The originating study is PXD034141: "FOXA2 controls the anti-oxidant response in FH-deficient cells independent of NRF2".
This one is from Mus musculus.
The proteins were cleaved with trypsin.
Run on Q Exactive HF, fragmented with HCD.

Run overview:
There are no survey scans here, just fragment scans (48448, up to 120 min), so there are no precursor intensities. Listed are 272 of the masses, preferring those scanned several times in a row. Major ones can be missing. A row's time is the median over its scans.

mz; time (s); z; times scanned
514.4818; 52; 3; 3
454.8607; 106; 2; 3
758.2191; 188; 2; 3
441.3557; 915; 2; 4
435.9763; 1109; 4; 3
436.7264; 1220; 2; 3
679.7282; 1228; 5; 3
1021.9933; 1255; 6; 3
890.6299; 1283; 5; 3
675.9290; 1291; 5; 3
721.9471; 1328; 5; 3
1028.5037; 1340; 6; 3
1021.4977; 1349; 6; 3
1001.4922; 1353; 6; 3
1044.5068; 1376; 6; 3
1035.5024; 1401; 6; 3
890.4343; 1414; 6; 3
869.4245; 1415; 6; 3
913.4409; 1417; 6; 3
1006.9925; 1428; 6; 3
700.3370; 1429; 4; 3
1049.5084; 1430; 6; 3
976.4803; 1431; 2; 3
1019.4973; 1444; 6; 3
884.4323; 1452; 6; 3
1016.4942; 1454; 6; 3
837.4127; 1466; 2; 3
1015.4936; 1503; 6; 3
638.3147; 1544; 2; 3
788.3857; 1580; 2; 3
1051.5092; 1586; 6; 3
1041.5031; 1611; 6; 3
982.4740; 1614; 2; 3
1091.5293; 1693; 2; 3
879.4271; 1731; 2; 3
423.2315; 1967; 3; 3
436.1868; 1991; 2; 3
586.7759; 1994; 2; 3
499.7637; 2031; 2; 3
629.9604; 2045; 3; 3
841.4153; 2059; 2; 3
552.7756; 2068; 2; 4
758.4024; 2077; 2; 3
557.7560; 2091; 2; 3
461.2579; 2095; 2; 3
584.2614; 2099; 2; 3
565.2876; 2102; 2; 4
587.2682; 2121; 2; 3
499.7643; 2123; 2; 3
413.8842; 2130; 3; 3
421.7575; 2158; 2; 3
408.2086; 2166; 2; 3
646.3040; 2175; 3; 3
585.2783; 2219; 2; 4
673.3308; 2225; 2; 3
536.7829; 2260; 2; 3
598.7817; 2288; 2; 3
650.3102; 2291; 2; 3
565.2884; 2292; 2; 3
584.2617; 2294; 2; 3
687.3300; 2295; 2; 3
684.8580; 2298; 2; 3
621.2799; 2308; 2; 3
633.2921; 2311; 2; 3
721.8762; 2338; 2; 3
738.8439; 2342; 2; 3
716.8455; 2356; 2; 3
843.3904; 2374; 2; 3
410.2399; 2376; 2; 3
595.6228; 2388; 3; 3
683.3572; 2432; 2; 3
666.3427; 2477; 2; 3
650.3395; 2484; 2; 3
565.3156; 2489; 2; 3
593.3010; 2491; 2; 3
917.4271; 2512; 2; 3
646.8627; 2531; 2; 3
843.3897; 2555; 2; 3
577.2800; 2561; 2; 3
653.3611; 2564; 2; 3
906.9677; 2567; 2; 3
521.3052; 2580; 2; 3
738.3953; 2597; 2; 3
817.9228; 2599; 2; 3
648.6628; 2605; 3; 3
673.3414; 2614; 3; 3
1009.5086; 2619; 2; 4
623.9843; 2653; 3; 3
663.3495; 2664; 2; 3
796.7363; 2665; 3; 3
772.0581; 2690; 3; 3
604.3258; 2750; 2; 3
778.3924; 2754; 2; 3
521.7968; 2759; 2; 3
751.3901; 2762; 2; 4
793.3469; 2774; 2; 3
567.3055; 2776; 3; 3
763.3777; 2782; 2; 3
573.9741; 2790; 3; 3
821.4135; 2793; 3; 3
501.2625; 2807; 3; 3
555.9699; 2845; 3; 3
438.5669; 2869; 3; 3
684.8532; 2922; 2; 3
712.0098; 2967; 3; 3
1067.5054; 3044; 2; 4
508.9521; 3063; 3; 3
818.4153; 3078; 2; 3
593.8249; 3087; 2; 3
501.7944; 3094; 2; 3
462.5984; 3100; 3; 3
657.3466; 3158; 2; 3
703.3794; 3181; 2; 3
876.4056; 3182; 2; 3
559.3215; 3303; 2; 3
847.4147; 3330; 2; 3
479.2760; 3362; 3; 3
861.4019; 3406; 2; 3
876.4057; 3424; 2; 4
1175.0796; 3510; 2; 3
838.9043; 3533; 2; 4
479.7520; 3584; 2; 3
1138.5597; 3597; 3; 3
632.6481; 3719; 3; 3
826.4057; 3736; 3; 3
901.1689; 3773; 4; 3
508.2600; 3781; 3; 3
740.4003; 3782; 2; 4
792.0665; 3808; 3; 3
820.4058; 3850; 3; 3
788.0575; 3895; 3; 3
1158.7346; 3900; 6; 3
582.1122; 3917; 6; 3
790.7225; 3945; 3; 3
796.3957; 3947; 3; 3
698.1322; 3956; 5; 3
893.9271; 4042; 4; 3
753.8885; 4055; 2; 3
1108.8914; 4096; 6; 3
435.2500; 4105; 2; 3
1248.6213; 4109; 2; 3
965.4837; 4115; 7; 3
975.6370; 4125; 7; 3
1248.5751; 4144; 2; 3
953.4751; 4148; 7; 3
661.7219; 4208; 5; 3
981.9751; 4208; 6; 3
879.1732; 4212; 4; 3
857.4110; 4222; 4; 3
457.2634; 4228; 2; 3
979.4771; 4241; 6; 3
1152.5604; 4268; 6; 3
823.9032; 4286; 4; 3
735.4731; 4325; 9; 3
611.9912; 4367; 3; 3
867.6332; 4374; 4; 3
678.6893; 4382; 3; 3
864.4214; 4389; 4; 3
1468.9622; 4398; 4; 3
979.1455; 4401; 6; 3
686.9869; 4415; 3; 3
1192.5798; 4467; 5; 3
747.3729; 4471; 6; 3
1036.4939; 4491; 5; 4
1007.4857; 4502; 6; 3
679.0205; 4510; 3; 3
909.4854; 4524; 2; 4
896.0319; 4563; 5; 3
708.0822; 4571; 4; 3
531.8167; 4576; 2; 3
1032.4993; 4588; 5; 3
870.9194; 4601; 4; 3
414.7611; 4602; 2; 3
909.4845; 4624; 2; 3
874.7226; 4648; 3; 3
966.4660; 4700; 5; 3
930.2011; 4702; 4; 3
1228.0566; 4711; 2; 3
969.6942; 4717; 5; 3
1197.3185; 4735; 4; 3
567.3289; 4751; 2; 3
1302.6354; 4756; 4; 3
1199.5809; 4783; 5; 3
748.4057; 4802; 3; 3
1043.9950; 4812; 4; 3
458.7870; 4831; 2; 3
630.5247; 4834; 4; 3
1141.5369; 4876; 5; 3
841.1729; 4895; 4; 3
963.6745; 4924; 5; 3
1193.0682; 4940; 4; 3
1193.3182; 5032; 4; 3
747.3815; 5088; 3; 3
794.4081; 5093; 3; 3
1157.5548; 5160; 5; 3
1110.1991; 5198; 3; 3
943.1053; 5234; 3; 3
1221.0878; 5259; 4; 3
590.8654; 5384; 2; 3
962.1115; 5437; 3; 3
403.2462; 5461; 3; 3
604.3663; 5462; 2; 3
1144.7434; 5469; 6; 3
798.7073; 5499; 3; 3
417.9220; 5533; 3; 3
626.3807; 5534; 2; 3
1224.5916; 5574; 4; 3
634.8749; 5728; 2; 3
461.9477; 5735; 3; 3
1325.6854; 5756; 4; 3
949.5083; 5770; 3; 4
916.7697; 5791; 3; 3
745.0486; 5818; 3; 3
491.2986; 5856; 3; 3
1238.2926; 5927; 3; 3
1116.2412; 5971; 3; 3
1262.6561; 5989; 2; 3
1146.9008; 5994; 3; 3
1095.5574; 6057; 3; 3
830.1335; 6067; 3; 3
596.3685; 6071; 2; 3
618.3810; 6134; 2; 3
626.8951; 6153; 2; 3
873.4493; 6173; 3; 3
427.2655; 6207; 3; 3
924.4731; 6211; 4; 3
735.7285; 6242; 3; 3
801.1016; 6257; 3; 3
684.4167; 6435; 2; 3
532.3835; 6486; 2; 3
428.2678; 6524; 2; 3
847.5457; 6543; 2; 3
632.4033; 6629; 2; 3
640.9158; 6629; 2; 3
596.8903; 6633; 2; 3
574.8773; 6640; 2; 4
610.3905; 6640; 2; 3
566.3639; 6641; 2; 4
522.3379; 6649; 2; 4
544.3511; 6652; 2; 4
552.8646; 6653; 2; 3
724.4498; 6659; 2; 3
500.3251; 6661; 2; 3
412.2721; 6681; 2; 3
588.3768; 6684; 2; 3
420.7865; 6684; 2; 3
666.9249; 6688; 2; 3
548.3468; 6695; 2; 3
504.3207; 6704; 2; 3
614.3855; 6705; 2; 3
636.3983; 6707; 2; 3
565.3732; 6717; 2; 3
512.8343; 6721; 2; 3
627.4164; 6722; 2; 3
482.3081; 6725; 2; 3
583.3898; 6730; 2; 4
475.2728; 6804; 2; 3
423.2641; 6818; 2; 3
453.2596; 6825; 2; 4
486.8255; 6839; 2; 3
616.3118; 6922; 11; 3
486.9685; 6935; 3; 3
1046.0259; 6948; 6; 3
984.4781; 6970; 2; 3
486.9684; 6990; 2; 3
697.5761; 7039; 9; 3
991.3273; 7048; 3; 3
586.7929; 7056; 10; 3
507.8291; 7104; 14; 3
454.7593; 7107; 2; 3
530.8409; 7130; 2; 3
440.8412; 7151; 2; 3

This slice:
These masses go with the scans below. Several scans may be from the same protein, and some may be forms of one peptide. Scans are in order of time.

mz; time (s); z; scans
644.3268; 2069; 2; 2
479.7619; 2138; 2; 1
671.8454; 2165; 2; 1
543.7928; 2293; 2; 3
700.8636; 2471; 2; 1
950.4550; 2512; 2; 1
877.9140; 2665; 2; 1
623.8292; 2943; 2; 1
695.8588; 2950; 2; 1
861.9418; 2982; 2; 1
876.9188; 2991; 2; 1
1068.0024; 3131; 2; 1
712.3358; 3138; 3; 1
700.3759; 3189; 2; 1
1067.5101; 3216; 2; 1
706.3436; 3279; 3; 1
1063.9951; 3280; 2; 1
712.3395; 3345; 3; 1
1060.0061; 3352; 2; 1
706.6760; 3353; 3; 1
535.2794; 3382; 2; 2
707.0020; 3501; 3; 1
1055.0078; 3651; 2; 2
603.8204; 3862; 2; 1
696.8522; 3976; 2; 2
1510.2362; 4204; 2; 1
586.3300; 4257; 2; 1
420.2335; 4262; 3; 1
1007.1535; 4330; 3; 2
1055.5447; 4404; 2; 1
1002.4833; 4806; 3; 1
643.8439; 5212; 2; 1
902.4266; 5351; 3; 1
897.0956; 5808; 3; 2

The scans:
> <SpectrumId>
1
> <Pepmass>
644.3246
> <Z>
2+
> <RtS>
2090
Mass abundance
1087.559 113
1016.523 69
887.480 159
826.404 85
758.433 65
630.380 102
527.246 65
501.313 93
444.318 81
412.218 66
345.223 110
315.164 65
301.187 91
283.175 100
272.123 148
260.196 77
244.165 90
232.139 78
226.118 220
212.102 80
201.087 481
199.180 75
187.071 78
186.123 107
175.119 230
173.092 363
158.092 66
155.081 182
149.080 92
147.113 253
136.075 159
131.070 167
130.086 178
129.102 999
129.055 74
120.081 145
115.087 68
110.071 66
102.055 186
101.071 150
Fragment ions:
- y1-H2O, 129.102
- b2, 201.087
- a2, 173.092
- y1, 147.113
- immonium E, 102.055
- y1-NH3, 130.086
- y8, 887.480
- immonium Q, 101.071
- b3, 272.123
- y10, 1087.559
- y6, 630.380
- y4, 444.318
- y2, 260.196
- y9, 1016.523
- y7, 758.433
First choice: AEAEEQGELAIK (prob. 99%)
Source protein: Keratin, type II cytoskeletal 7 (Krt7, Q9DCV7) (or a close relative)

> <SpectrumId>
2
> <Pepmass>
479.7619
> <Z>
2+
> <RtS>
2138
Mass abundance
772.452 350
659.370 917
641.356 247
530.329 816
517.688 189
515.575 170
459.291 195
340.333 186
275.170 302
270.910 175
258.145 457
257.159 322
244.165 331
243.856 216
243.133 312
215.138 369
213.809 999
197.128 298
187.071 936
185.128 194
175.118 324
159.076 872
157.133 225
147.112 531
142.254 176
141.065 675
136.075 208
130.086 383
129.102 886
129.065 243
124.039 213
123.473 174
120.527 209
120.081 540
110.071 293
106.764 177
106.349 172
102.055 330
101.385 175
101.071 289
Fragment ions:
- b2, 187.071
- y6, 659.370
- y1-H2O, 129.102
- a2, 159.076
- y5, 530.329
- y1, 147.112
- y2-NH3, 258.145
- y1-NH3, 130.086
- int(EL-CO), 215.138
- y7, 772.452
- immonium E, 102.055
- y2-H2O, 257.159
- int(EL), 243.133
- y2, 275.170
- immonium Q, 101.071
- y6-H2O, 641.356
- int(AL-CO), 157.133
- y4, 459.291
- int(AL), 185.128
First choice: GELEAALQK (prob. 99%)
Source protein: Keratin, type II cytoskeletal 7 (Krt7, Q9DCV7) (or a close relative)

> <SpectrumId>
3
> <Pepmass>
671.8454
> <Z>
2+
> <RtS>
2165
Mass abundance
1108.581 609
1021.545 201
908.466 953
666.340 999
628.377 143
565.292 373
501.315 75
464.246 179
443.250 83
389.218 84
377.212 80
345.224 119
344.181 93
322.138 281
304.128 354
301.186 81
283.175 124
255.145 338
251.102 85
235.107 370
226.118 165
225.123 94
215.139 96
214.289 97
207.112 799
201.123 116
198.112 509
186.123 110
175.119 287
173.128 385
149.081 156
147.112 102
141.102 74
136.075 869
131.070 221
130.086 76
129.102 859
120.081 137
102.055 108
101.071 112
Fragment ions:
- y6, 666.340
- y7, 908.466
- immonium Y, 136.075
- a2, 207.112
- y9, 1108.581
- int(SI-CO), 173.128
- y5, 565.292
- b2, 235.107
- b3-H2O, 304.128
- y1, 175.119
- b3, 322.138
- y8, 1021.545
- y4, 464.246
- int(SI), 201.123
- int(K(+114.03)T), 344.181
- int(YS), 251.102
- int(SIK(+114.03)), 443.250
- y3, 377.212
First choice: AYSIK(+114.03)TTSTTR (prob. 90%)
Source protein: Keratin, type II cytoskeletal 7 (Krt7, Q9DCV7) (or a close relative)

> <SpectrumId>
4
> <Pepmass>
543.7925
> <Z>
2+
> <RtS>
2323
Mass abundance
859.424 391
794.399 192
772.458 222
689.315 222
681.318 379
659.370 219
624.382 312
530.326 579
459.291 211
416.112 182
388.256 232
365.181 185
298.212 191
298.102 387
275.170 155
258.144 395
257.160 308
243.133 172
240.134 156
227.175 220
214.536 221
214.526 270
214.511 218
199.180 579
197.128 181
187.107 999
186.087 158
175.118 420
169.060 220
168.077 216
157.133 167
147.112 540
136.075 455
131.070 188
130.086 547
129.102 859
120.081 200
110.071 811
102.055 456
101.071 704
Against scan 2, this peptide measures about 128.06 Da heavier. Recurring here: that scan's y1, y2, y4, y5, y6 and y7.
Fragment ions:
- y1-H2O, 129.102
- a1, 101.071
- y5, 530.326
- y1-NH3, 130.086
- y1, 147.112
- immonium E, 102.055
- y2-NH3, 258.144
- b3-NH3, 298.102
- b7-H2O, 681.318
- y5-NH3^2, 257.160
- y3, 388.256
- y7, 772.458
- b2-NH3, 169.060
- y6, 659.370
- b2-H2O, 168.077
- y4, 459.291
- b8-H2O, 794.399
- int(EL), 243.133
- b2, 186.087
- y2, 275.170
First choice: QGELEAALQK (prob. 99%)
Source protein: Keratin, type II cytoskeletal 7 (Krt7, Q9DCV7) (or a close relative)

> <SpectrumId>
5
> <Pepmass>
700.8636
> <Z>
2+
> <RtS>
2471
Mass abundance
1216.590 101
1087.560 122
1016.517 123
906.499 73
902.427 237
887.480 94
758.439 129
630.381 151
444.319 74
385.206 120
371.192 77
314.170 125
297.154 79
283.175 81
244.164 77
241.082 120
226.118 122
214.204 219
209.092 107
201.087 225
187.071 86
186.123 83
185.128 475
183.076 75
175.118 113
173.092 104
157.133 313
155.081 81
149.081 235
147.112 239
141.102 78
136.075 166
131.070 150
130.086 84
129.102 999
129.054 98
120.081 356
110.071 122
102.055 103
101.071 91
Against scan 1, this peptide measures about 113.08 Da heavier. The peaks in common include that scan's y1, y4, y6, y7, y8, y9 and y10. Shifted by that mass: scan 1's b2 to 314.170 (b3 here), b3 to 385.206 (b4 here).
Fragment ions:
- y1-H2O, 129.102
- b2, 185.128
- a2, 157.133
- y1, 147.112
- y6, 630.381
- y7, 758.439
- b3, 314.170
- y9, 1016.517
- y10, 1087.560
- b4, 385.206
- immonium E, 102.055
- y11, 1216.590
- y8, 887.480
- immonium Q, 101.071
- y1-NH3, 130.086
- int(GELA), 371.192
- y4, 444.319
First choice: IAEAEEQGELAIK (prob. 99%)
Source protein: Keratin, type II cytoskeletal 7 (Krt7, Q9DCV7) (or a close relative)

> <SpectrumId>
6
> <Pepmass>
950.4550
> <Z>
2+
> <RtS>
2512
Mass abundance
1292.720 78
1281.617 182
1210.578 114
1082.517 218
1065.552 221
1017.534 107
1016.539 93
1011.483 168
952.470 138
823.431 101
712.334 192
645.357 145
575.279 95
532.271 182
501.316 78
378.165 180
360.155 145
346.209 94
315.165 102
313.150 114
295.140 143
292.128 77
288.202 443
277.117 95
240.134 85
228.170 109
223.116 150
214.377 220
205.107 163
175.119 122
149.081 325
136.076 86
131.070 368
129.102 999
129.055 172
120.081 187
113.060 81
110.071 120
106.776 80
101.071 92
Fragment ions:
- y2, 288.202
- y9, 1082.517
- y6, 712.334
- immonium F, 120.081
- y11, 1281.617
- b3, 378.165
- y8, 1011.483
- b3-H2O, 360.155
- y1, 175.119
- immonium H, 110.071
- y10, 1210.578
- b2, 277.117
- y5, 575.279
- immonium Q, 101.071
First choice: FETLQAQAGK(+114.03)HGDDLR (prob. 90%)
Source protein: Keratin, type II cytoskeletal 7 (Krt7, Q9DCV7) (or a close relative)

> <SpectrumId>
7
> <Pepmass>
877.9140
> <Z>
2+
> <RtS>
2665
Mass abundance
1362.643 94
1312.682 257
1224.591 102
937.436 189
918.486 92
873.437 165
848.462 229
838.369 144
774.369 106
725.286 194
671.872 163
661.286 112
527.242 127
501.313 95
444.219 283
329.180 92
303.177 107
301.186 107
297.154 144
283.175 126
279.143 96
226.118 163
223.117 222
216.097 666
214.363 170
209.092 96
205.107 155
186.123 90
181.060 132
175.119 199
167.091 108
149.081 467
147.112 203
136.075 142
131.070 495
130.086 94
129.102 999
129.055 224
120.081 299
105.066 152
Fragment ions:
- b2, 216.097
- y1, 175.119
- y6, 725.286
- y8, 937.436
- y8-CH4SO, 873.437
- y7, 838.369
- y6-CH4SO, 661.286
- a3, 301.186
- y7-CH4SO, 774.369
- y11, 1224.591
- y13-CH4SO, 1362.643
- b3, 329.180
First choice: SQISDTSVVLSM(+15.99)DNSR (prob. 90%)
Source protein: Keratin, type II cytoskeletal 7 (Krt7, Q9DCV7) (or a close relative)

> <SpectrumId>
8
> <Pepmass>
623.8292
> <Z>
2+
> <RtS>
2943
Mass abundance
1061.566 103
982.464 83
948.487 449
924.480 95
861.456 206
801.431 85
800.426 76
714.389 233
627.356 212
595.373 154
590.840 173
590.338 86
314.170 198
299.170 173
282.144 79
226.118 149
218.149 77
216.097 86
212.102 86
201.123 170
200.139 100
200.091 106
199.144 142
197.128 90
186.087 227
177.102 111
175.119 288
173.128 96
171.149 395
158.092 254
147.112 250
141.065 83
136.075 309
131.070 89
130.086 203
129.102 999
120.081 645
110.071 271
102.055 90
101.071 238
Fragment ions:
- immonium F, 120.081
- y10, 948.487
- y1, 175.119
- a2, 158.092
- y8, 714.389
- b2, 186.087
- y7, 627.356
- y9, 861.456
- b3, 299.170
- int(PGA), 226.118
- y11, 1061.566
- int(GGP), 212.102
- b3-NH3, 282.144
First choice: NALSFSGGPGALR (prob. 99%)
Source protein: Keratin, type II cytoskeletal 7 (Krt7, Q9DCV7) (or a close relative)

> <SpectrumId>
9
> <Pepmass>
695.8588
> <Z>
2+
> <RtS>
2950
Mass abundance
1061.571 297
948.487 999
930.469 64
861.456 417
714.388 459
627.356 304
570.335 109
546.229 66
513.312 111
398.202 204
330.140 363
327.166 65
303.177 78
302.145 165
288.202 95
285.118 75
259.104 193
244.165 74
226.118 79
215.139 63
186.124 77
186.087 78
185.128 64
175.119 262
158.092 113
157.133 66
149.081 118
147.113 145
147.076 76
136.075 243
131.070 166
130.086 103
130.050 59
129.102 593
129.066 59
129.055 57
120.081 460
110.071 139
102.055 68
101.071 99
Relative to scan 8, this peptide measures about 144.06 Da heavier. Recurring here: scan 8's y1, y7, y8, y9, y10 and y11. Shifted by that mass: scan 8's b2 to 330.140 (b4 here).
Fragment ions:
- y10, 948.487
- immonium F, 120.081
- y8, 714.388
- y9, 861.456
- b4, 330.140
- y7, 627.356
- y11, 1061.571
- y1, 175.119
- b3, 259.104
- a4, 302.145
- y1-NH3, 158.092
- y5, 513.312
- y6, 570.335
- int(GA-CO), 101.071
- y2, 288.202
- int(PGA), 226.118
- int(NA), 186.087
- int(AL-CO), 157.133
- int(AL), 185.128
- y10-H2O, 930.469
- int(GA), 129.066
First choice: GSNALSFSGGPGALR (prob. 99%)
Source protein: Keratin, type II cytoskeletal 7 (Krt7, Q9DCV7) (or a close relative)

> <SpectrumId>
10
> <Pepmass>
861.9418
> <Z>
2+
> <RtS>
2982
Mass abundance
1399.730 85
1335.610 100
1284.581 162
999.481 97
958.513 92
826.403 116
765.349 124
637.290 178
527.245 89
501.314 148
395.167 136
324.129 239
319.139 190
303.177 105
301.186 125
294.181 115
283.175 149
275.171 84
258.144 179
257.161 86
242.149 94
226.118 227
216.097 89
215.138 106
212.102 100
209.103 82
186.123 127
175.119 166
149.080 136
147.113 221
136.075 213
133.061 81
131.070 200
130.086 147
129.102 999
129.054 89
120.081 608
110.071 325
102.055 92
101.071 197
Fragment ions:
- y1-H2O, 129.102
- immonium H, 110.071
- b3, 324.129
- y1, 147.113
- immonium Q, 101.071
- y2-NH3, 258.144
- b5, 637.290
- y1-NH3, 130.086
- b4, 395.167
- b6, 765.349
- b12, 1335.610
- immonium E, 102.055
- y9, 958.513
- y2-H2O, 257.161
- y12, 1399.730
- y2, 275.171
First choice: DAHAK(+114.04)QGELEAALQK (prob. 40%)
Source protein: Keratin, type II cytoskeletal 7 (Krt7, Q9DCV7) (or a close relative), if the peptide is right

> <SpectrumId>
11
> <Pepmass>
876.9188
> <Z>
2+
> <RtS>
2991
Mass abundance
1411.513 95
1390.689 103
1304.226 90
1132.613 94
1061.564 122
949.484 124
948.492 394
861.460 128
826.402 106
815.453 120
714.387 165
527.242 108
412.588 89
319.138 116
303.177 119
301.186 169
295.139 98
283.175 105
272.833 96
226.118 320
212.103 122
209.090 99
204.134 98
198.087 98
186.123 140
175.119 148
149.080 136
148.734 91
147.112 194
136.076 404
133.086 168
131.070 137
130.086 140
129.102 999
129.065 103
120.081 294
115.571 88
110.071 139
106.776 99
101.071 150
Relative to scan 9, this peptide measures about 362.12 Da heavier. The peaks in common include scan 9's y1, y8, y9, y10 and y11.
Fragment ions:
- y10, 948.492
- int(PGA), 226.118
- immonium F, 120.081
- y8, 714.387
- y1, 175.119
- y9, 861.460
- int(GGP), 212.103
- y11, 1061.564
- y15, 1390.689
- b3-H2O, 198.087
- y12, 1132.613
First choice: GGTM(+15.99)GSNALSFSGGPGALR (prob. 90%)
Source protein: Keratin, type II cytoskeletal 7 (Krt7, Q9DCV7) (or a close relative)

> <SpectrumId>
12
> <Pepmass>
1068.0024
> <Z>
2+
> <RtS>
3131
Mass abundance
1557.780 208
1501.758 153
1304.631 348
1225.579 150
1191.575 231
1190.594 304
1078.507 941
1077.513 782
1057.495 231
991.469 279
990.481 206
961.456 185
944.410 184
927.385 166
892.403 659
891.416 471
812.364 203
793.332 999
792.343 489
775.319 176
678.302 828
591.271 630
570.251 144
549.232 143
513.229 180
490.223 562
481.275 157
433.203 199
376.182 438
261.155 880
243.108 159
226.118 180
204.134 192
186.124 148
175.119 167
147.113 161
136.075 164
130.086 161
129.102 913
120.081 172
Fragment ions:
- y12 isotope, 1078.507
- y1-H2O, 129.102
- y3, 261.155
- y8, 678.302
- y12, 1077.513
- y7, 591.271
- y6, 490.223
- y9, 792.343
- y10, 891.416
- y4, 376.182
- y14, 1304.631
- y13, 1190.594
- b11, 1057.495
- y17, 1557.780
- y11, 990.481
- b9-H2O, 812.364
- y5, 433.203
- y2, 204.134
- b10, 944.410
- b6-CH4SO, 513.229
- y9-NH3, 775.319
- b10-NH3, 927.385
- y1, 147.113
- y1-NH3, 130.086
- b13-H2O, 1225.579
- y2-H2O, 186.124
- b7-CH4SO, 570.251
First choice: LSGDGM(+15.99)GPVNISVVNSTGGN(+0.98)GGK selected as M+1 (prob. 90%)
Source protein: Keratin, type II cytoskeletal 7 (Krt7, Q9DCV7) (or a close relative)

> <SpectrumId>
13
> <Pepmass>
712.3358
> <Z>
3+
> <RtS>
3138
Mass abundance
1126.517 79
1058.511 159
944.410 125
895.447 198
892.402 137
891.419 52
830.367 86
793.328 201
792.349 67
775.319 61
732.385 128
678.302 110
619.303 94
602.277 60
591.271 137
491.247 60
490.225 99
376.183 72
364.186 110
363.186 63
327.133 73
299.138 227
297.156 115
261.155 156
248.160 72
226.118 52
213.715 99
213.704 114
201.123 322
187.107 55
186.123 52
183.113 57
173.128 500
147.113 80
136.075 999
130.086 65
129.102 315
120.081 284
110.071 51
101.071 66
Fragment ions:
- a2, 173.128
- b2, 201.123
- y1-H2O, 129.102
- y9, 793.328
- y3, 261.155
- y10, 892.402
- y7, 591.271
- b10, 944.410
- y8, 678.302
- y6, 490.225
- b9, 830.367
- y1, 147.113
- b12-H2O, 1126.517
- y4, 376.183
- y1-NH3, 130.086
- y9-H2O, 775.319
- b2-H2O, 183.113
- y2-NH3, 187.107
- y2-H2O, 186.123
First choice: LSGDGM(+15.99)GPVNISVVN(+0.98)STGGN(+0.98)GGK (prob. 90%)
Source protein: Keratin, type II cytoskeletal 7 (Krt7, Q9DCV7) (or a close relative)

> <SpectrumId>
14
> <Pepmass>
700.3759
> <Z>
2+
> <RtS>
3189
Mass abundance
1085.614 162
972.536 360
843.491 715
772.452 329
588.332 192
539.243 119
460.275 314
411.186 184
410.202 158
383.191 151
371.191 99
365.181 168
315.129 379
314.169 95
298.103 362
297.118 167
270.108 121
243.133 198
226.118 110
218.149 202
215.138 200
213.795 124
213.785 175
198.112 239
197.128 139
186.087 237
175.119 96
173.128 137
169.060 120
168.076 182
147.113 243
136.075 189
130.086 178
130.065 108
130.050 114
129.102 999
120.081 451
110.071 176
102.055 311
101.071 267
Against scan 4, the neutral mass is about 313.17 Da heavier. The peaks in common include that scan's b2 and y1. Moved by the same mass: scan 4's y2 to 588.332 (y4 here), y4 to 772.452 (y6 here), y5 to 843.491 (y7 here), y6 to 972.536 (y8 here), y7 to 1085.614 (y9 here).
Fragment ions:
- y1-H2O, 129.102
- y7, 843.491
- b3, 315.129
- b3-NH3, 298.103
- y8, 972.536
- y6, 772.452
- y3, 460.275
- immonium E, 102.055
- a1, 101.071
- y1, 147.113
- b2, 186.087
- y2, 218.149
- int(EL-CO), 215.138
- int(EL), 243.133
- y4, 588.332
- b4-NH3, 411.186
- b2-H2O, 168.076
- y1-NH3, 130.086
- b3-H2O, 297.118
- y9, 1085.614
- b4-H2O, 410.202
- b2-NH3, 169.060
- b5-H2O, 539.243
- int(QK(+114.03)), 371.191
- int(K(+114.03)A), 314.169
First choice: QGELEAALQK(+114.03)AK (prob. 90%)
Source protein: Keratin, type II cytoskeletal 7 (Krt7, Q9DCV7) (or a close relative)

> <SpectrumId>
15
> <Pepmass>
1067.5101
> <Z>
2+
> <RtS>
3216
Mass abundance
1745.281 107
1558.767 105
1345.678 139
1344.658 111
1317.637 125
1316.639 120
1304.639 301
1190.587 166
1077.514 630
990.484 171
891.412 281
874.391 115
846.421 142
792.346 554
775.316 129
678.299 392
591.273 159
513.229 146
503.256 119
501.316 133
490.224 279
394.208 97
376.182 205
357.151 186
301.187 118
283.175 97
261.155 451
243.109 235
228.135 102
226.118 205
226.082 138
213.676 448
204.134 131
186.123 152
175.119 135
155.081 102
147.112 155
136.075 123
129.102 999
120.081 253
Compared with scan 13, the neutral mass is about 0.98 Da lighter. Shared peaks include scan 13's y1, y3, y4, y6, y7 and y8. Shifted by that mass: scan 13's y9 to 792.346, y10 to 891.412.
Fragment ions:
- y1-H2O, 129.102
- y12, 1077.514
- y9, 792.346
- y3, 261.155
- y8, 678.299
- y14, 1304.639
- y10, 891.412
- y6, 490.224
- y4, 376.182
- y11, 990.484
- y13, 1190.587
- y7, 591.273
- y1, 147.112
- y2-H2O, 186.123
- b6-CH4SO, 513.229
- y2, 204.134
- y9-NH3, 775.316
- y10-NH3, 874.391
- int(NI), 228.135
- int(GP), 155.081
First choice: LSGDGM(+15.99)GPVNISVVNSTGGN(+0.98)GGK (prob. 99%)
Source protein: Keratin, type II cytoskeletal 7 (Krt7, Q9DCV7) (or a close relative)

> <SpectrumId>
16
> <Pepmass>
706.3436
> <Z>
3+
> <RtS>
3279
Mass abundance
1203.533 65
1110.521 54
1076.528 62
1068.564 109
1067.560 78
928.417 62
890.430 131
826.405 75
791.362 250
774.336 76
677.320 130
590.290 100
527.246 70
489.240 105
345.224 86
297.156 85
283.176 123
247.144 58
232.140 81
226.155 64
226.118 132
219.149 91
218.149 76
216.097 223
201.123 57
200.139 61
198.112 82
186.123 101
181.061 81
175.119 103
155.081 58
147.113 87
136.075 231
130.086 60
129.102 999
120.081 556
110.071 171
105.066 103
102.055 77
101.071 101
Fragment ions:
- y1-H2O, 129.102
- y9, 791.362
- int(TGG), 216.097
- y10, 890.430
- y8, 677.320
- y6, 489.240
- y2-H2O, 186.123
- y7, 590.290
- y1, 147.113
- y9-NH3, 774.336
- b10, 928.417
- y12, 1076.528
- y1-NH3, 130.086
- b2, 201.123
- b12-H2O, 1110.521
First choice: LSGDGMGPVNISVVNSTGGNGGK (prob. 90%)
Source protein: Keratin, type II cytoskeletal 7 (Krt7, Q9DCV7) (or a close relative)

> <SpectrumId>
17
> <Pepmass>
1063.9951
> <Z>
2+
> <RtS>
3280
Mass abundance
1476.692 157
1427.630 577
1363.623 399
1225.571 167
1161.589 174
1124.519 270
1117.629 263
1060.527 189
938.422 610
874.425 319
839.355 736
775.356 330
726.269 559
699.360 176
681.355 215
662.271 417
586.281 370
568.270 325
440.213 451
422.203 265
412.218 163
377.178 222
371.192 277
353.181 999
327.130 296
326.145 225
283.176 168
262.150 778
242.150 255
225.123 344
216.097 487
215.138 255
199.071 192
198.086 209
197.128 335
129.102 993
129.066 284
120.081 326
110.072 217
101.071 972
Fragment ions:
- b3-H2O, 353.181
- immonium Q, 101.071
- y2, 262.150
- y7, 839.355
- y8, 938.422
- y13, 1427.630
- y6, 726.269
- int(QS), 216.097
- b4-H2O, 440.213
- y6-CH4SO, 662.271
- y13-CH4SO, 1363.623
- b5, 586.281
- b2-H2O, 225.123
- y7-CH4SO, 775.356
- b5-H2O, 568.270
- y8-CH4SO, 874.425
- b3, 371.192
- y10, 1124.519
- int(LQ), 242.150
- a2, 215.138
- y3, 377.178
- b6-H2O, 681.355
- int(QS-H2O), 198.086
- y10-CH4SO, 1060.527
- b6, 699.360
- y11, 1225.571
First choice: ELQSQISDTSVVLSM(+15.99)DN(+0.98)SR selected as M+1 (prob. 90%)
Source protein: Keratin, type II cytoskeletal 7 (Krt7, Q9DCV7) (or a close relative)

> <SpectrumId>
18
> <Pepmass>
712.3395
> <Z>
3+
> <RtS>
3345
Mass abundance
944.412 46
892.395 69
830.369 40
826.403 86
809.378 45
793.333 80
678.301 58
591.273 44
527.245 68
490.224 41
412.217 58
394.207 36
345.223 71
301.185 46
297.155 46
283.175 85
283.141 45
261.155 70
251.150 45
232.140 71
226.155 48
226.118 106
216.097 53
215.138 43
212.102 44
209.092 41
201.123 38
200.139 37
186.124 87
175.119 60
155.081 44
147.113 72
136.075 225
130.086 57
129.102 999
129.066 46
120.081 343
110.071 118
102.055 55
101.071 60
The same precursor as scan 13, but 3 min later. Recurring here: scan 13's b10, y1, y3, y6, y7, y8, y9 and y10.
Fragment ions:
- y1-H2O, 129.102
- y2-H2O, 186.124
- y9, 793.333
- y1, 147.113
- y3, 261.155
- y10, 892.395
- y8, 678.301
- y1-NH3, 130.086
- b10, 944.412
- y7, 591.273
- y6, 490.224
- b9, 830.369
- b2, 201.123
First choice: LSGDGM(+15.99)GPVNISVVN(+0.98)STGGN(+0.98)GGK (prob. 85%)
Source protein: Keratin, type II cytoskeletal 7 (Krt7, Q9DCV7) (or a close relative)

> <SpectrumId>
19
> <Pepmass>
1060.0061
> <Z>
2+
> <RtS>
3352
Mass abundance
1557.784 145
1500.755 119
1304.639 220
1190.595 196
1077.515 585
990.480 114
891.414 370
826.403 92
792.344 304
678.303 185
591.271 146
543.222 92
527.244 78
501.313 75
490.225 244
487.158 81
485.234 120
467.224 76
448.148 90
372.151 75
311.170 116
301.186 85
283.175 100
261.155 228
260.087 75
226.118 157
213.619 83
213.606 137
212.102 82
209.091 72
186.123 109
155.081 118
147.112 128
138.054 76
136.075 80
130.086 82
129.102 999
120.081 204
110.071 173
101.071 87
Fragment ions:
- y1-H2O, 129.102
- y12, 1077.515
- y10, 891.414
- y9, 792.344
- y6, 490.225
- y3, 261.155
- y14, 1304.639
- y13, 1190.595
- y8, 678.303
- y7, 591.271
- y17, 1557.784
- y1, 147.112
- y16, 1500.755
- int(GP), 155.081
- int(PVN), 311.170
- y11, 990.480
- y2-H2O, 186.123
- b6-H2O, 543.222
- y1-NH3, 130.086
- int(SGD), 260.087
First choice: LSGDGMGPVNISVVNSTGGN(+0.98)GGK selected as M+1 (prob. 90%)
Source protein: Keratin, type II cytoskeletal 7 (Krt7, Q9DCV7) (or a close relative)

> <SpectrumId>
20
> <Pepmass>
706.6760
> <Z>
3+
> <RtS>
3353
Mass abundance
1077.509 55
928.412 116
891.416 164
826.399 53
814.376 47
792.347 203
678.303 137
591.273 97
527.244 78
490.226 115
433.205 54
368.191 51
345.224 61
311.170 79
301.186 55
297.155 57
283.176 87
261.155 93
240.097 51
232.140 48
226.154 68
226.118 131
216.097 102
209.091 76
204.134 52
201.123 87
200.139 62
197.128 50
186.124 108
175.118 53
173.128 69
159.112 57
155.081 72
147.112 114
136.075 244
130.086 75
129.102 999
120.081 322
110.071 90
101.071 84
Relative to scan 16, this peptide measures about 1.00 Da heavier. Shared peaks include scan 16's b2, b10 and y1. Shifted by that mass: scan 16's y6 to 490.226, y7 to 591.273, y8 to 678.303, y9 to 792.347, y10 to 891.416.
Fragment ions:
- y1-H2O, 129.102
- y9, 792.347
- y10, 891.416
- y8, 678.303
- b10, 928.412
- y6, 490.226
- y1, 147.112
- y2-H2O, 186.124
- int(TGG), 216.097
- y7, 591.273
- y3, 261.155
- b2, 201.123
- int(PVN), 311.170
- y1-NH3, 130.086
- a2, 173.128
- y12, 1077.509
- y5, 433.205
- y2, 204.134
- int(GPVN), 368.191
- b9, 814.376
First choice: LSGDGMGPVNISVVNSTGGN(+0.98)GGK (prob. 95%)
Source protein: Keratin, type II cytoskeletal 7 (Krt7, Q9DCV7) (or a close relative)

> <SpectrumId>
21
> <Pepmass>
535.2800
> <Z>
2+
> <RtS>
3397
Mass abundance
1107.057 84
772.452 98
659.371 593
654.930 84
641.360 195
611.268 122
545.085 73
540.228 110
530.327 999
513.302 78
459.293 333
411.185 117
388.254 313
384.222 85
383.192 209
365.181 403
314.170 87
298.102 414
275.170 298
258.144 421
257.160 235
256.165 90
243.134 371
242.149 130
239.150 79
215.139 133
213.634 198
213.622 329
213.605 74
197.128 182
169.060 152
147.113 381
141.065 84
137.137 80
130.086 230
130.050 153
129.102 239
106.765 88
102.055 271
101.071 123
Compared with scan 4, this peptide measures about 17.03 Da lighter. The peaks in common include that scan's y1, y2, y3, y4, y5, y6 and y7. Shifted by that mass: that scan's b2 to 169.060.
Fragment ions:
- y5, 530.327
- y6, 659.371
- y2-NH3, 258.144
- b3, 298.102
- y1, 147.113
- int(EL), 243.134
- y4, 459.293
- y3, 388.254
- y2, 275.170
- immonium E, 102.055
- y1-H2O, 129.102
- y2-H2O, 257.160
- y1-NH3, 130.086
- a4, 383.192
- y6-H2O, 641.360
- b2, 169.060
- int(EL-CO), 215.139
- int(LQ), 242.149
- immonium Q, 101.071
- b6, 611.268
- b4, 411.185
- b5, 540.228
- y7, 772.452
- int(AAL), 256.165
- int(LEA), 314.170
- int(AALQ), 384.222
- a2, 141.065
- y5-NH3, 513.302
First choice: (-17.03)-QGELEAALQK (prob. 99%)
Source protein: Keratin, type II cytoskeletal 7 (Krt7, Q9DCV7) (or a close relative)

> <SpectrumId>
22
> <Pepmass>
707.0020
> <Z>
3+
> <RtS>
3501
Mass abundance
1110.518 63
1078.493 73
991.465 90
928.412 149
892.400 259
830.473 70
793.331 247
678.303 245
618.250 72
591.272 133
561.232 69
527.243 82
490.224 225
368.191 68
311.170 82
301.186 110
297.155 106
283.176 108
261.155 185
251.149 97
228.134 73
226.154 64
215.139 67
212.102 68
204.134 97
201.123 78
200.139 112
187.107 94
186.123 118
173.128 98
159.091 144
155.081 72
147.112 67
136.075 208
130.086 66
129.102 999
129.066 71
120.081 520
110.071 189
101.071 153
Compared with scan 20, the neutral mass is about 0.98 Da heavier. Shared peaks include scan 20's b2, b10, y1, y2, y3, y6, y7 and y8. Shifted by that mass: scan 20's y9 to 793.331, y10 to 892.400, y12 to 1078.493.
Fragment ions:
- y1-H2O, 129.102
- y10, 892.400
- y9, 793.331
- y8, 678.303
- y6, 490.224
- y3, 261.155
- b10, 928.412
- y7, 591.272
- y2-H2O, 186.123
- a2, 173.128
- y2, 204.134
- y2-NH3, 187.107
- y11, 991.465
- int(PVN), 311.170
- b2, 201.123
- y12, 1078.493
- b7, 618.250
- b6, 561.232
- int(GPVN), 368.191
- y1, 147.112
- y1-NH3, 130.086
- b12-H2O, 1110.518
First choice: LSGDGMGPVNISVVN(+0.98)STGGN(+0.98)GGK (prob. 99%)
Source protein: Keratin, type II cytoskeletal 7 (Krt7, Q9DCV7) (or a close relative)

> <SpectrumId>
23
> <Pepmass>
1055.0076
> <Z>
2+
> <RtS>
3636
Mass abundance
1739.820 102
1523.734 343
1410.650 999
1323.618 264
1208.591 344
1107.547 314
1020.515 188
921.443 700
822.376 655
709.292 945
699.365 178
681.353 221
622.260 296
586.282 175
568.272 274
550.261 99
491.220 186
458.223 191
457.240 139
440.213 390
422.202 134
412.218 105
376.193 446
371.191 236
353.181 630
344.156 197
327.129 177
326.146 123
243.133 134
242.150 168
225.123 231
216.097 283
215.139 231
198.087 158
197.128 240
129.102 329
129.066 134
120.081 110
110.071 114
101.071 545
Fragment ions:
- y13, 1410.650
- y6, 709.292
- y8, 921.443
- y7, 822.376
- b3-H2O, 353.181
- immonium Q, 101.071
- y3, 376.193
- b4-H2O, 440.213
- y11, 1208.591
- y14, 1523.734
- y10, 1107.547
- y5, 622.260
- int(QS), 216.097
- b5-H2O, 568.272
- y12, 1323.618
- b3, 371.191
- a2, 215.139
- b2-H2O, 225.123
- b6-H2O, 681.353
- int(QSQ), 344.156
- b4, 458.223
- y9, 1020.515
- y4, 491.220
- b6, 699.365
- b5, 586.282
- int(LQ), 242.150
- int(QS-H2O), 198.087
- int(LQSQ), 457.240
- b2, 243.133
- int(QSQ-H2O), 326.146
First choice: ELQSQISDTSVVLSMDNSR (prob. 99%)
Source protein: Keratin, type II cytoskeletal 7 (Krt7, Q9DCV7) (or a close relative)

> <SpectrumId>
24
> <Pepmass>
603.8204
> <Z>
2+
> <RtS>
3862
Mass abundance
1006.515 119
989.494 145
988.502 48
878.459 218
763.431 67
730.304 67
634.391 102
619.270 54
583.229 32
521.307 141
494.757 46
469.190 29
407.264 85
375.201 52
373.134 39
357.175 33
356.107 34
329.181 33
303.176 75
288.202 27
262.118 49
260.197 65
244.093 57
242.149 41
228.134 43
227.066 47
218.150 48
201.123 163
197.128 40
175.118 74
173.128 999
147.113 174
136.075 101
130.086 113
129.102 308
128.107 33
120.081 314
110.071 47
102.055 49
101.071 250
Fragment ions:
- a2, 173.128
- immonium F, 120.081
- y1-H2O, 129.102
- immonium Q, 101.071
- y7, 878.459
- y1, 147.113
- b2, 201.123
- y8-NH3, 989.494
- y4, 521.307
- y8, 1006.515
- y1-NH3, 130.086
- y5, 634.391
- y3, 407.264
- y6, 763.431
- y2, 260.197
- int(QD), 244.093
- int(INF), 375.201
- int(NF), 262.118
- immonium E, 102.055
- y8-H2O, 988.502
- y8-H2O^2, 494.757
- int(IN), 228.134
- int(LQ), 242.149
- int(QDE), 373.134
- b3, 329.181
- int(LQD), 357.175
First choice: SLQDEINFLK (prob. 99%)
Source protein: Keratin, type II cytoskeletal 7 (Krt7, Q9DCV7) (or a close relative)

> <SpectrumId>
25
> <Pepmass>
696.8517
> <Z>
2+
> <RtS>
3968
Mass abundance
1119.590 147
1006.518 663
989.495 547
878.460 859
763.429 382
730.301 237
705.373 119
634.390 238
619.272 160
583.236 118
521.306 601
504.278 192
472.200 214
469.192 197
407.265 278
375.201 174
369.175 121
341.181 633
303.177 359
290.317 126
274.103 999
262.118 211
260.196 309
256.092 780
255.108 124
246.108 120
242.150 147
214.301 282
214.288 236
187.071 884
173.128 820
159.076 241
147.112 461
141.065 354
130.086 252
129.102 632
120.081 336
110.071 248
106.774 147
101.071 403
Relative to scan 24, this peptide measures about 186.06 Da heavier. Shared peaks include scan 24's y1, y2, y3, y4, y5, y6, y7 and y8.
Fragment ions:
- b3, 274.103
- b2, 187.071
- y7, 878.460
- b3-H2O, 256.092
- y8, 1006.518
- y1-H2O, 129.102
- y4, 521.306
- y8-NH3, 989.495
- y1, 147.112
- immonium Q, 101.071
- y6, 763.429
- immonium F, 120.081
- y2, 260.196
- y3, 407.265
- y1-NH3, 130.086
- a2, 159.076
- y5, 634.390
- int(DEIN), 472.200
- int(NF), 262.118
- y4-NH3, 504.278
- int(INF), 375.201
- int(LQ), 242.150
- b4-H2O, 369.175
- a3, 246.108
First choice: ADSLQDEINFLK (prob. 99%)
Source protein: Keratin, type II cytoskeletal 7 (Krt7, Q9DCV7) (or a close relative)

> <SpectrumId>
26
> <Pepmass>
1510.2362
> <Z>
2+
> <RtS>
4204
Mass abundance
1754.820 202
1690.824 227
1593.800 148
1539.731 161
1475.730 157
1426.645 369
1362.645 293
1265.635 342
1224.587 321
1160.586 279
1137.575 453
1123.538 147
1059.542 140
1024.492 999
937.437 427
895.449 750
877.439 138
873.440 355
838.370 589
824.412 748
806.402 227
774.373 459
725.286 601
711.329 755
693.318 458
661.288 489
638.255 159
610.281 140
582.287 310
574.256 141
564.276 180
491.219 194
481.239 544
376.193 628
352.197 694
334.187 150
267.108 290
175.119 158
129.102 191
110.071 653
Relative to scan 7, the neutral mass is about 1264.64 Da heavier. The peaks in common include that scan's y1, y6, y7, y8 and y11. Shifted by that mass: scan 7's b3 to 1593.800 (b14 here).
Fragment ions:
- b9, 1024.492
- b6, 711.329
- b8, 895.449
- b7, 824.412
- b3, 352.197
- immonium H, 110.071
- y3, 376.193
- y6, 725.286
- y7, 838.370
- b4, 481.239
- y6-CH4SO, 661.288
- y7-CH4SO, 774.373
- b6-H2O, 693.318
- b10, 1137.575
- y8, 937.437
- y13, 1426.645
- y8-CH4SO, 873.440
- b11, 1265.635
- y11, 1224.587
- b5, 582.287
- y13-CH4SO, 1362.645
- int(HE), 267.108
- y11-CH4SO, 1160.586
- b7-H2O, 806.402
- y16-CH4SO, 1690.824
- y16, 1754.820
- y4, 491.219
- b5-H2O, 564.276
- y14, 1539.731
- y5, 638.255
- y1, 175.119
- y14-CH4SO, 1475.730
- b3-H2O, 334.187
- b14, 1593.800
- y10, 1123.538
- y5-CH4SO, 574.256
- y10-CH4SO, 1059.542
- b8-H2O, 877.439
First choice: TLHETELAELQSQISDTSVVLSM(+15.99)DNSR (prob. 99%)
Source protein: Keratin, type II cytoskeletal 7 (Krt7, Q9DCV7) (or a close relative)

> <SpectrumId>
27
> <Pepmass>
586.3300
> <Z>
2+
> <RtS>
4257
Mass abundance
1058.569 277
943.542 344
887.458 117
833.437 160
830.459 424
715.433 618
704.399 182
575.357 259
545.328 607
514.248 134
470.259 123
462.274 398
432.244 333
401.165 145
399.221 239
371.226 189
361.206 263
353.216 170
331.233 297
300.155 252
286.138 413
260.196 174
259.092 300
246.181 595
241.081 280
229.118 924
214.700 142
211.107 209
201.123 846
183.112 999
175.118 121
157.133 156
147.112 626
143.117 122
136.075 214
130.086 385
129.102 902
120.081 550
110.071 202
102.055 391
Fragment ions:
- b2, 229.118
- y1-H2O, 129.102
- a2, 201.123
- y1, 147.112
- y7, 715.433
- y5, 545.328
- y2, 246.181
- y8, 830.459
- int(LDG), 286.138
- y1-NH3, 130.086
- y9, 943.542
- y4, 432.244
- y10, 1058.569
- y3, 361.206
- int(IAD), 300.155
- int(LDGI), 399.221
- b2-H2O, 211.107
- int(DLDG), 401.165
- b5, 514.248
First choice: LDLDGIIADVK (prob. 99%)
Source protein: Keratin, type II cytoskeletal 7 (Krt7, Q9DCV7) (or a close relative)

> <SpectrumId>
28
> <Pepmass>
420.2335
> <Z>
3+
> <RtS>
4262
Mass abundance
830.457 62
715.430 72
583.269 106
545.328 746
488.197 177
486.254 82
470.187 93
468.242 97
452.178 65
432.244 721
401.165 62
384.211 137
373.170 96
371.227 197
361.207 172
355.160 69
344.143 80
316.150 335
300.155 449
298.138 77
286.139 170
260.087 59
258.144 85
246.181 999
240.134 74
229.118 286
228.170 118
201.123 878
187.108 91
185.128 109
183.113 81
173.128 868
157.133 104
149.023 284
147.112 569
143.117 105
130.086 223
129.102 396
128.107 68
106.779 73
Relative to scan 27, this peptide measures about 87.03 Da heavier. Recurring here: that scan's y1, y2, y3, y4, y5, y7 and y8. Shifted by that mass: scan 27's b2 to 316.150 (b3 here).
Fragment ions:
- y2, 246.181
- b2, 201.123
- a2, 173.128
- y5, 545.328
- y4, 432.244
- y1, 147.112
- int(IAD), 300.155
- y1-H2O, 129.102
- b3, 316.150
- int(LD), 229.118
- y1-NH3, 130.086
- y3, 361.207
- int(LDG), 286.139
- y2-H2O, 228.170
- int(IA), 185.128
- b6-H2O, 583.269
- int(IA-CO), 157.133
- b2-H2O, 183.113
- int(DLD), 344.143
- b3-H2O, 298.138
- y7, 715.430
- int(DLDG), 401.165
- y8, 830.457
First choice: SLDLDGIIADVK (prob. 99%)
Source protein: Keratin, type II cytoskeletal 7 (Krt7, Q9DCV7) (or a close relative)

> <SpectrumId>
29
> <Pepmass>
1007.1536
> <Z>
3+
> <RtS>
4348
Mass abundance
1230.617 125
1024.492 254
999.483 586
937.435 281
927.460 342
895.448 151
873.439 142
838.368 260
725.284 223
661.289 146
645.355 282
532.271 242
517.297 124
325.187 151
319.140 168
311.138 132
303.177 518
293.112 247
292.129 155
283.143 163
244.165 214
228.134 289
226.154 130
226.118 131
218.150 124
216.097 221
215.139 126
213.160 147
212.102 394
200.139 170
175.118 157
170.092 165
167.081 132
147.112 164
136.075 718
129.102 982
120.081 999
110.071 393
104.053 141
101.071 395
Same neutral mass as scan 26, at another charge, but 2 min later. Shared peaks include scan 26's b8, b9, y1, y6, y7 and y8.
Fragment ions:
- immonium Q, 101.071
- immonium H, 110.071
- y8, 937.435
- y7, 838.368
- b9, 1024.492
- y6, 725.284
- y1, 175.118
- b8, 895.448
- y6-CH4SO, 661.289
- y8-CH4SO, 873.439
- immonium M, 104.053
- b2, 215.139
First choice: TLHETELAELQSQISDTSVVLSM(+15.99)DNSR (prob. 90%)
Source protein: Keratin, type II cytoskeletal 7 (Krt7, Q9DCV7) (or a close relative)

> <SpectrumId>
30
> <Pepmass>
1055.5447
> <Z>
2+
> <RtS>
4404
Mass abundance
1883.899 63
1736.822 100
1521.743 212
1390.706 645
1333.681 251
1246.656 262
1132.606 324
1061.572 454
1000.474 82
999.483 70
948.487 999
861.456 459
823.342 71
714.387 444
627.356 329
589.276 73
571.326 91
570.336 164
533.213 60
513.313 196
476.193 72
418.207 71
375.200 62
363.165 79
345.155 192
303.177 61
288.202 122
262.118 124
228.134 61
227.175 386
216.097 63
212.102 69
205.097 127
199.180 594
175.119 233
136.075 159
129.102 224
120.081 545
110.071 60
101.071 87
Compared with scan 9, this peptide measures about 719.37 Da heavier. Shared peaks include scan 9's y2, y5, y6, y7, y8, y9, y10 and y11.
Fragment ions:
- y10, 948.487
- y15, 1390.706
- a2, 199.180
- immonium F, 120.081
- y9, 861.456
- y11, 1061.572
- y8, 714.387
- b2, 227.175
- y7, 627.356
- y12, 1132.606
- y13, 1246.656
- y14, 1333.681
- y1, 175.119
- y16, 1521.743
- y5, 513.313
- y6, 570.336
- int(FG), 205.097
- int(FGG), 262.118
- y2, 288.202
- y19, 1736.822
- b6-H2O, 571.326
- int(FGGT), 363.165
- int(GGP), 212.102
- y20, 1883.899
- int(GGT), 216.097
- int(IFGG), 375.200
First choice: LIFGGTMGSNALSFSGGPGALR (prob. 99%)
Source protein: Keratin, type II cytoskeletal 7 (Krt7, Q9DCV7) (or a close relative)

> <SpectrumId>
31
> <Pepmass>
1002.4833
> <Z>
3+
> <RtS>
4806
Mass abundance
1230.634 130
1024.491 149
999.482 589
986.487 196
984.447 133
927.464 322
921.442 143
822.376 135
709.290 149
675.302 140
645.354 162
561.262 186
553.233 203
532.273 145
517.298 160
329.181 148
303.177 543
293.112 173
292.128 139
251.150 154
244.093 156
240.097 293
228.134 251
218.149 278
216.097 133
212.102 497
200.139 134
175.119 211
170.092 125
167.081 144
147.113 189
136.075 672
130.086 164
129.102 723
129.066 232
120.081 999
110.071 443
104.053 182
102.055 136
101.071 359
Fragment ions:
- immonium H, 110.071
- immonium Q, 101.071
- y1, 175.119
- immonium M, 104.053
- b9, 1024.491
- y6, 709.290
- y8, 921.442
- immonium E, 102.055
- y7, 822.376
- b18-NH3^2, 984.447
First choice: TLHETELAELQ(+0.98)SQISDTSVVLSMDNSR selected as M+1 (prob. 30%); alternatively TLHETELAELQSQ(+0.98)ISDTSVVLSMDNSR selected as M+1 (prob. 30%)
Source protein: Keratin, type II cytoskeletal 7 (Krt7, Q9DCV7) (or a close relative), if the peptide is right

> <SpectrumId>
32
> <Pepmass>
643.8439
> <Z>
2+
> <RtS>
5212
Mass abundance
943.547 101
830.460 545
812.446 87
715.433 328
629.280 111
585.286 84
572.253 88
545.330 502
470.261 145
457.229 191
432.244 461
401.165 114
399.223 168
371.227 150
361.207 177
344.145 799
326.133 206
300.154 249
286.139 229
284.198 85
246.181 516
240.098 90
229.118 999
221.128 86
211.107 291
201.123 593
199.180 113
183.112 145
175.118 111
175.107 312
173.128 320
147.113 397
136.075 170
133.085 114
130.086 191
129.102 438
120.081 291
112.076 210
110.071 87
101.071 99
Relative to scan 28, the neutral mass is about 27.99 Da heavier. Recurring here: scan 28's y1, y2, y3, y4, y5, y7 and y8. Moved by the same mass: that scan's b2 to 229.118, b3 to 344.145.
Fragment ions:
- b2, 229.118
- b3, 344.145
- a2, 201.123
- y8, 830.460
- y2, 246.181
- y5, 545.330
- y4, 432.244
- y1-H2O, 129.102
- y1, 147.113
- y7, 715.433
- b2-H2O, 211.107
- int(IAD), 300.154
- int(LDG), 286.139
- b3-H2O, 326.133
- b4, 457.229
- y1-NH3, 130.086
- y3, 361.207
- int(LDGI), 399.223
- int(DLDG), 401.165
- b6, 629.280
- y9, 943.547
- b5, 572.253
- y8-H2O, 812.446
- int(GII), 284.198
First choice: (+27.99)-SLDLDGIIADVK (prob. 85%)
Source protein: Keratin, type II cytoskeletal 7 (Krt7, Q9DCV7) (or a close relative)

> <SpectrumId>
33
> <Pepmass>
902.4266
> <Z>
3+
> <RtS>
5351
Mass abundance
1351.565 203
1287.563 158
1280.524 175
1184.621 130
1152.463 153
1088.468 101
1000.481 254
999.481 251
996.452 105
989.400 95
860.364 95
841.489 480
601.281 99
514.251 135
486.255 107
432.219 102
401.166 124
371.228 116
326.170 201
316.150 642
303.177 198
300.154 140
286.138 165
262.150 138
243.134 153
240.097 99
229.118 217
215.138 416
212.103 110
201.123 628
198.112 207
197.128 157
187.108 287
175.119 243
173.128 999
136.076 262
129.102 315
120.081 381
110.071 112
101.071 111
Fragment ions:
- a2, 173.128
- b3, 316.150
- b2, 201.123
- immonium Y, 136.076
- y1, 175.119
- int(LD), 229.118
- y11, 1351.565
- y10, 1280.524
- int(LDG), 286.138
- y11-CH4SO, 1287.563
- y9, 1152.463
- int(IAD), 300.154
- y2, 262.150
- int(DLDG), 401.166
- immonium H, 110.071
- immonium Q, 101.071
- y16^2, 996.452
- y9-CH4SO, 1088.468
- b6, 601.281
- y8, 989.400
- y7, 860.364
First choice: SLDLDGIIADVK(+114.03)AQYEEM(+15.99)ANHSR (prob. 80%)
Source protein: Keratin, type II cytoskeletal 7 (Krt7, Q9DCV7) (or a close relative), if the peptide is right

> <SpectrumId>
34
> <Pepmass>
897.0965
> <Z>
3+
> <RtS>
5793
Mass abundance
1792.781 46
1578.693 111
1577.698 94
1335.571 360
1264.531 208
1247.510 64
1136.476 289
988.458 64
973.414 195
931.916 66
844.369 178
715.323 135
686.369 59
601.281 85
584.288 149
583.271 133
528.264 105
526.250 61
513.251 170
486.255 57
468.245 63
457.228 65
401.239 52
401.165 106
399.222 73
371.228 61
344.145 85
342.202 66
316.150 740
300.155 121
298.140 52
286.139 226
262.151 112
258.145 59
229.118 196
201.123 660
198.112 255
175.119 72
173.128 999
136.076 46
Compared with scan 28, this peptide measures about 1430.59 Da heavier. Recurring here: scan 28's b2 and b3. Shifted by that mass: scan 28's y1 to 1577.698 (y12 here).
Fragment ions:
- a2, 173.128
- b3, 316.150
- b2, 201.123
- y11, 1335.571
- y9, 1136.476
- int(LDG), 286.139
- y10, 1264.531
- int(LD), 229.118
- y8, 973.414
- y7, 844.369
- y4, 513.251
- y5, 584.288
- y6, 715.323
- b6-H2O, 583.271
- int(IAD), 300.155
- y2, 262.151
- y12 isotope, 1578.693
- int(DLDG), 401.165
- int(ADVK(+114.03)), 528.264
- y12, 1577.698
- b6, 601.281
- int(DLD), 344.145
- int(LDGI), 399.222
- y1, 175.119
- int(VK(+114.03)), 342.202
- y15^2, 931.916
- int(DVK(+114.03)), 457.228
- y10-NH3, 1247.510
- y16^2, 988.458
- b5-H2O, 526.250
- b3-H2O, 298.140
- immonium Y, 136.076
First choice: SLDLDGIIADVK(+114.03)AQYEEMANHSR (prob. 90%)
Source protein: Keratin, type II cytoskeletal 7 (Krt7, Q9DCV7) (or a close relative)

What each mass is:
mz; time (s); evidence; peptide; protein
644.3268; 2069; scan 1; AEAEEQGELAIK; Krt7 (or a close relative)
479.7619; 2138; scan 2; GELEAALQK; Krt7 (or a close relative)
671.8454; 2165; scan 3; AYSIK(+114.03)TTSTTR; Krt7 (or a close relative)
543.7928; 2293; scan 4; QGELEAALQK; Krt7 (or a close relative)
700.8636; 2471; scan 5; IAEAEEQGELAIK; Krt7 (or a close relative)
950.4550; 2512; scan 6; FETLQAQAGK(+114.03)HGDDLR; Krt7 (or a close relative)
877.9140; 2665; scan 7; SQISDTSVVLSM(+15.99)DNSR; Krt7 (or a close relative)
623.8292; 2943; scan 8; NALSFSGGPGALR; Krt7 (or a close relative)
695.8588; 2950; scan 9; GSNALSFSGGPGALR; Krt7 (or a close relative)
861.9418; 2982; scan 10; DAHAK(+114.04)QGELEAALQK (only a guess); Krt7 (or a close relative), if the peptide is right
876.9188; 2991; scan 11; GGTM(+15.99)GSNALSFSGGPGALR; Krt7 (or a close relative)
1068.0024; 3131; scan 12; LSGDGM(+15.99)GPVNISVVNSTGGN(+0.98)GGK selected as M+1; Krt7 (or a close relative)
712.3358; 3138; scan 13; LSGDGM(+15.99)GPVNISVVN(+0.98)STGGN(+0.98)GGK; Krt7 (or a close relative)
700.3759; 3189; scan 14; QGELEAALQK(+114.03)AK; Krt7 (or a close relative)
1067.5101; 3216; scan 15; LSGDGM(+15.99)GPVNISVVNSTGGN(+0.98)GGK; Krt7 (or a close relative)
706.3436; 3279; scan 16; LSGDGMGPVNISVVNSTGGNGGK; Krt7 (or a close relative)
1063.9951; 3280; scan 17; ELQSQISDTSVVLSM(+15.99)DN(+0.98)SR selected as M+1; Krt7 (or a close relative)
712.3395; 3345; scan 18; LSGDGM(+15.99)GPVNISVVN(+0.98)STGGN(+0.98)GGK; Krt7 (or a close relative)
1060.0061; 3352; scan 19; LSGDGMGPVNISVVNSTGGN(+0.98)GGK selected as M+1; Krt7 (or a close relative)
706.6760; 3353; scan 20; LSGDGMGPVNISVVNSTGGN(+0.98)GGK; Krt7 (or a close relative)
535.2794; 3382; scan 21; (-17.03)-QGELEAALQK; Krt7 (or a close relative)
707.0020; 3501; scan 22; LSGDGMGPVNISVVN(+0.98)STGGN(+0.98)GGK; Krt7 (or a close relative)
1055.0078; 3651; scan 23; ELQSQISDTSVVLSMDNSR; Krt7 (or a close relative)
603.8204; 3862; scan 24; SLQDEINFLK; Krt7 (or a close relative)
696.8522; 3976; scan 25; ADSLQDEINFLK; Krt7 (or a close relative)
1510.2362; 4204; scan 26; TLHETELAELQSQISDTSVVLSM(+15.99)DNSR; Krt7 (or a close relative)
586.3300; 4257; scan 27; LDLDGIIADVK; Krt7 (or a close relative)
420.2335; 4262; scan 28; SLDLDGIIADVK; Krt7 (or a close relative)
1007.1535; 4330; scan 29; TLHETELAELQSQISDTSVVLSM(+15.99)DNSR; Krt7 (or a close relative)
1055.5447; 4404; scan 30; LIFGGTMGSNALSFSGGPGALR; Krt7 (or a close relative)
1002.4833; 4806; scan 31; TLHETELAELQ(+0.98)SQISDTSVVLSMDNSR selected as M+1 (only a guess); Krt7 (or a close relative), if the peptide is right
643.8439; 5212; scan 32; (+27.99)-SLDLDGIIADVK; Krt7 (or a close relative)
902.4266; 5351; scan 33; SLDLDGIIADVK(+114.03)AQYEEM(+15.99)ANHSR (uncertain); Krt7 (or a close relative), if the peptide is right
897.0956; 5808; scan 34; SLDLDGIIADVK(+114.03)AQYEEMANHSR; Krt7 (or a close relative)

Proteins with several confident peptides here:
- Scans 1, 2, 3, 4, 5, 6, 7, 8, 9, 11, 12, 13, 14, 15, 16, 17, 18, 19, 20, 21, 22, 23, 24, 25, 26, 27, 28, 29, 30, 32 and 34: 20 peptides of Keratin, type II cytoskeletal 7 (Krt7, Q9DCV7). These scans cover residues 209-270, 281-296, 330-342, 348-359 and 397-452 of its 457 residues. 2 of the peptides could also come from a close relative. Scans 10, 31 and 33 may belong here too.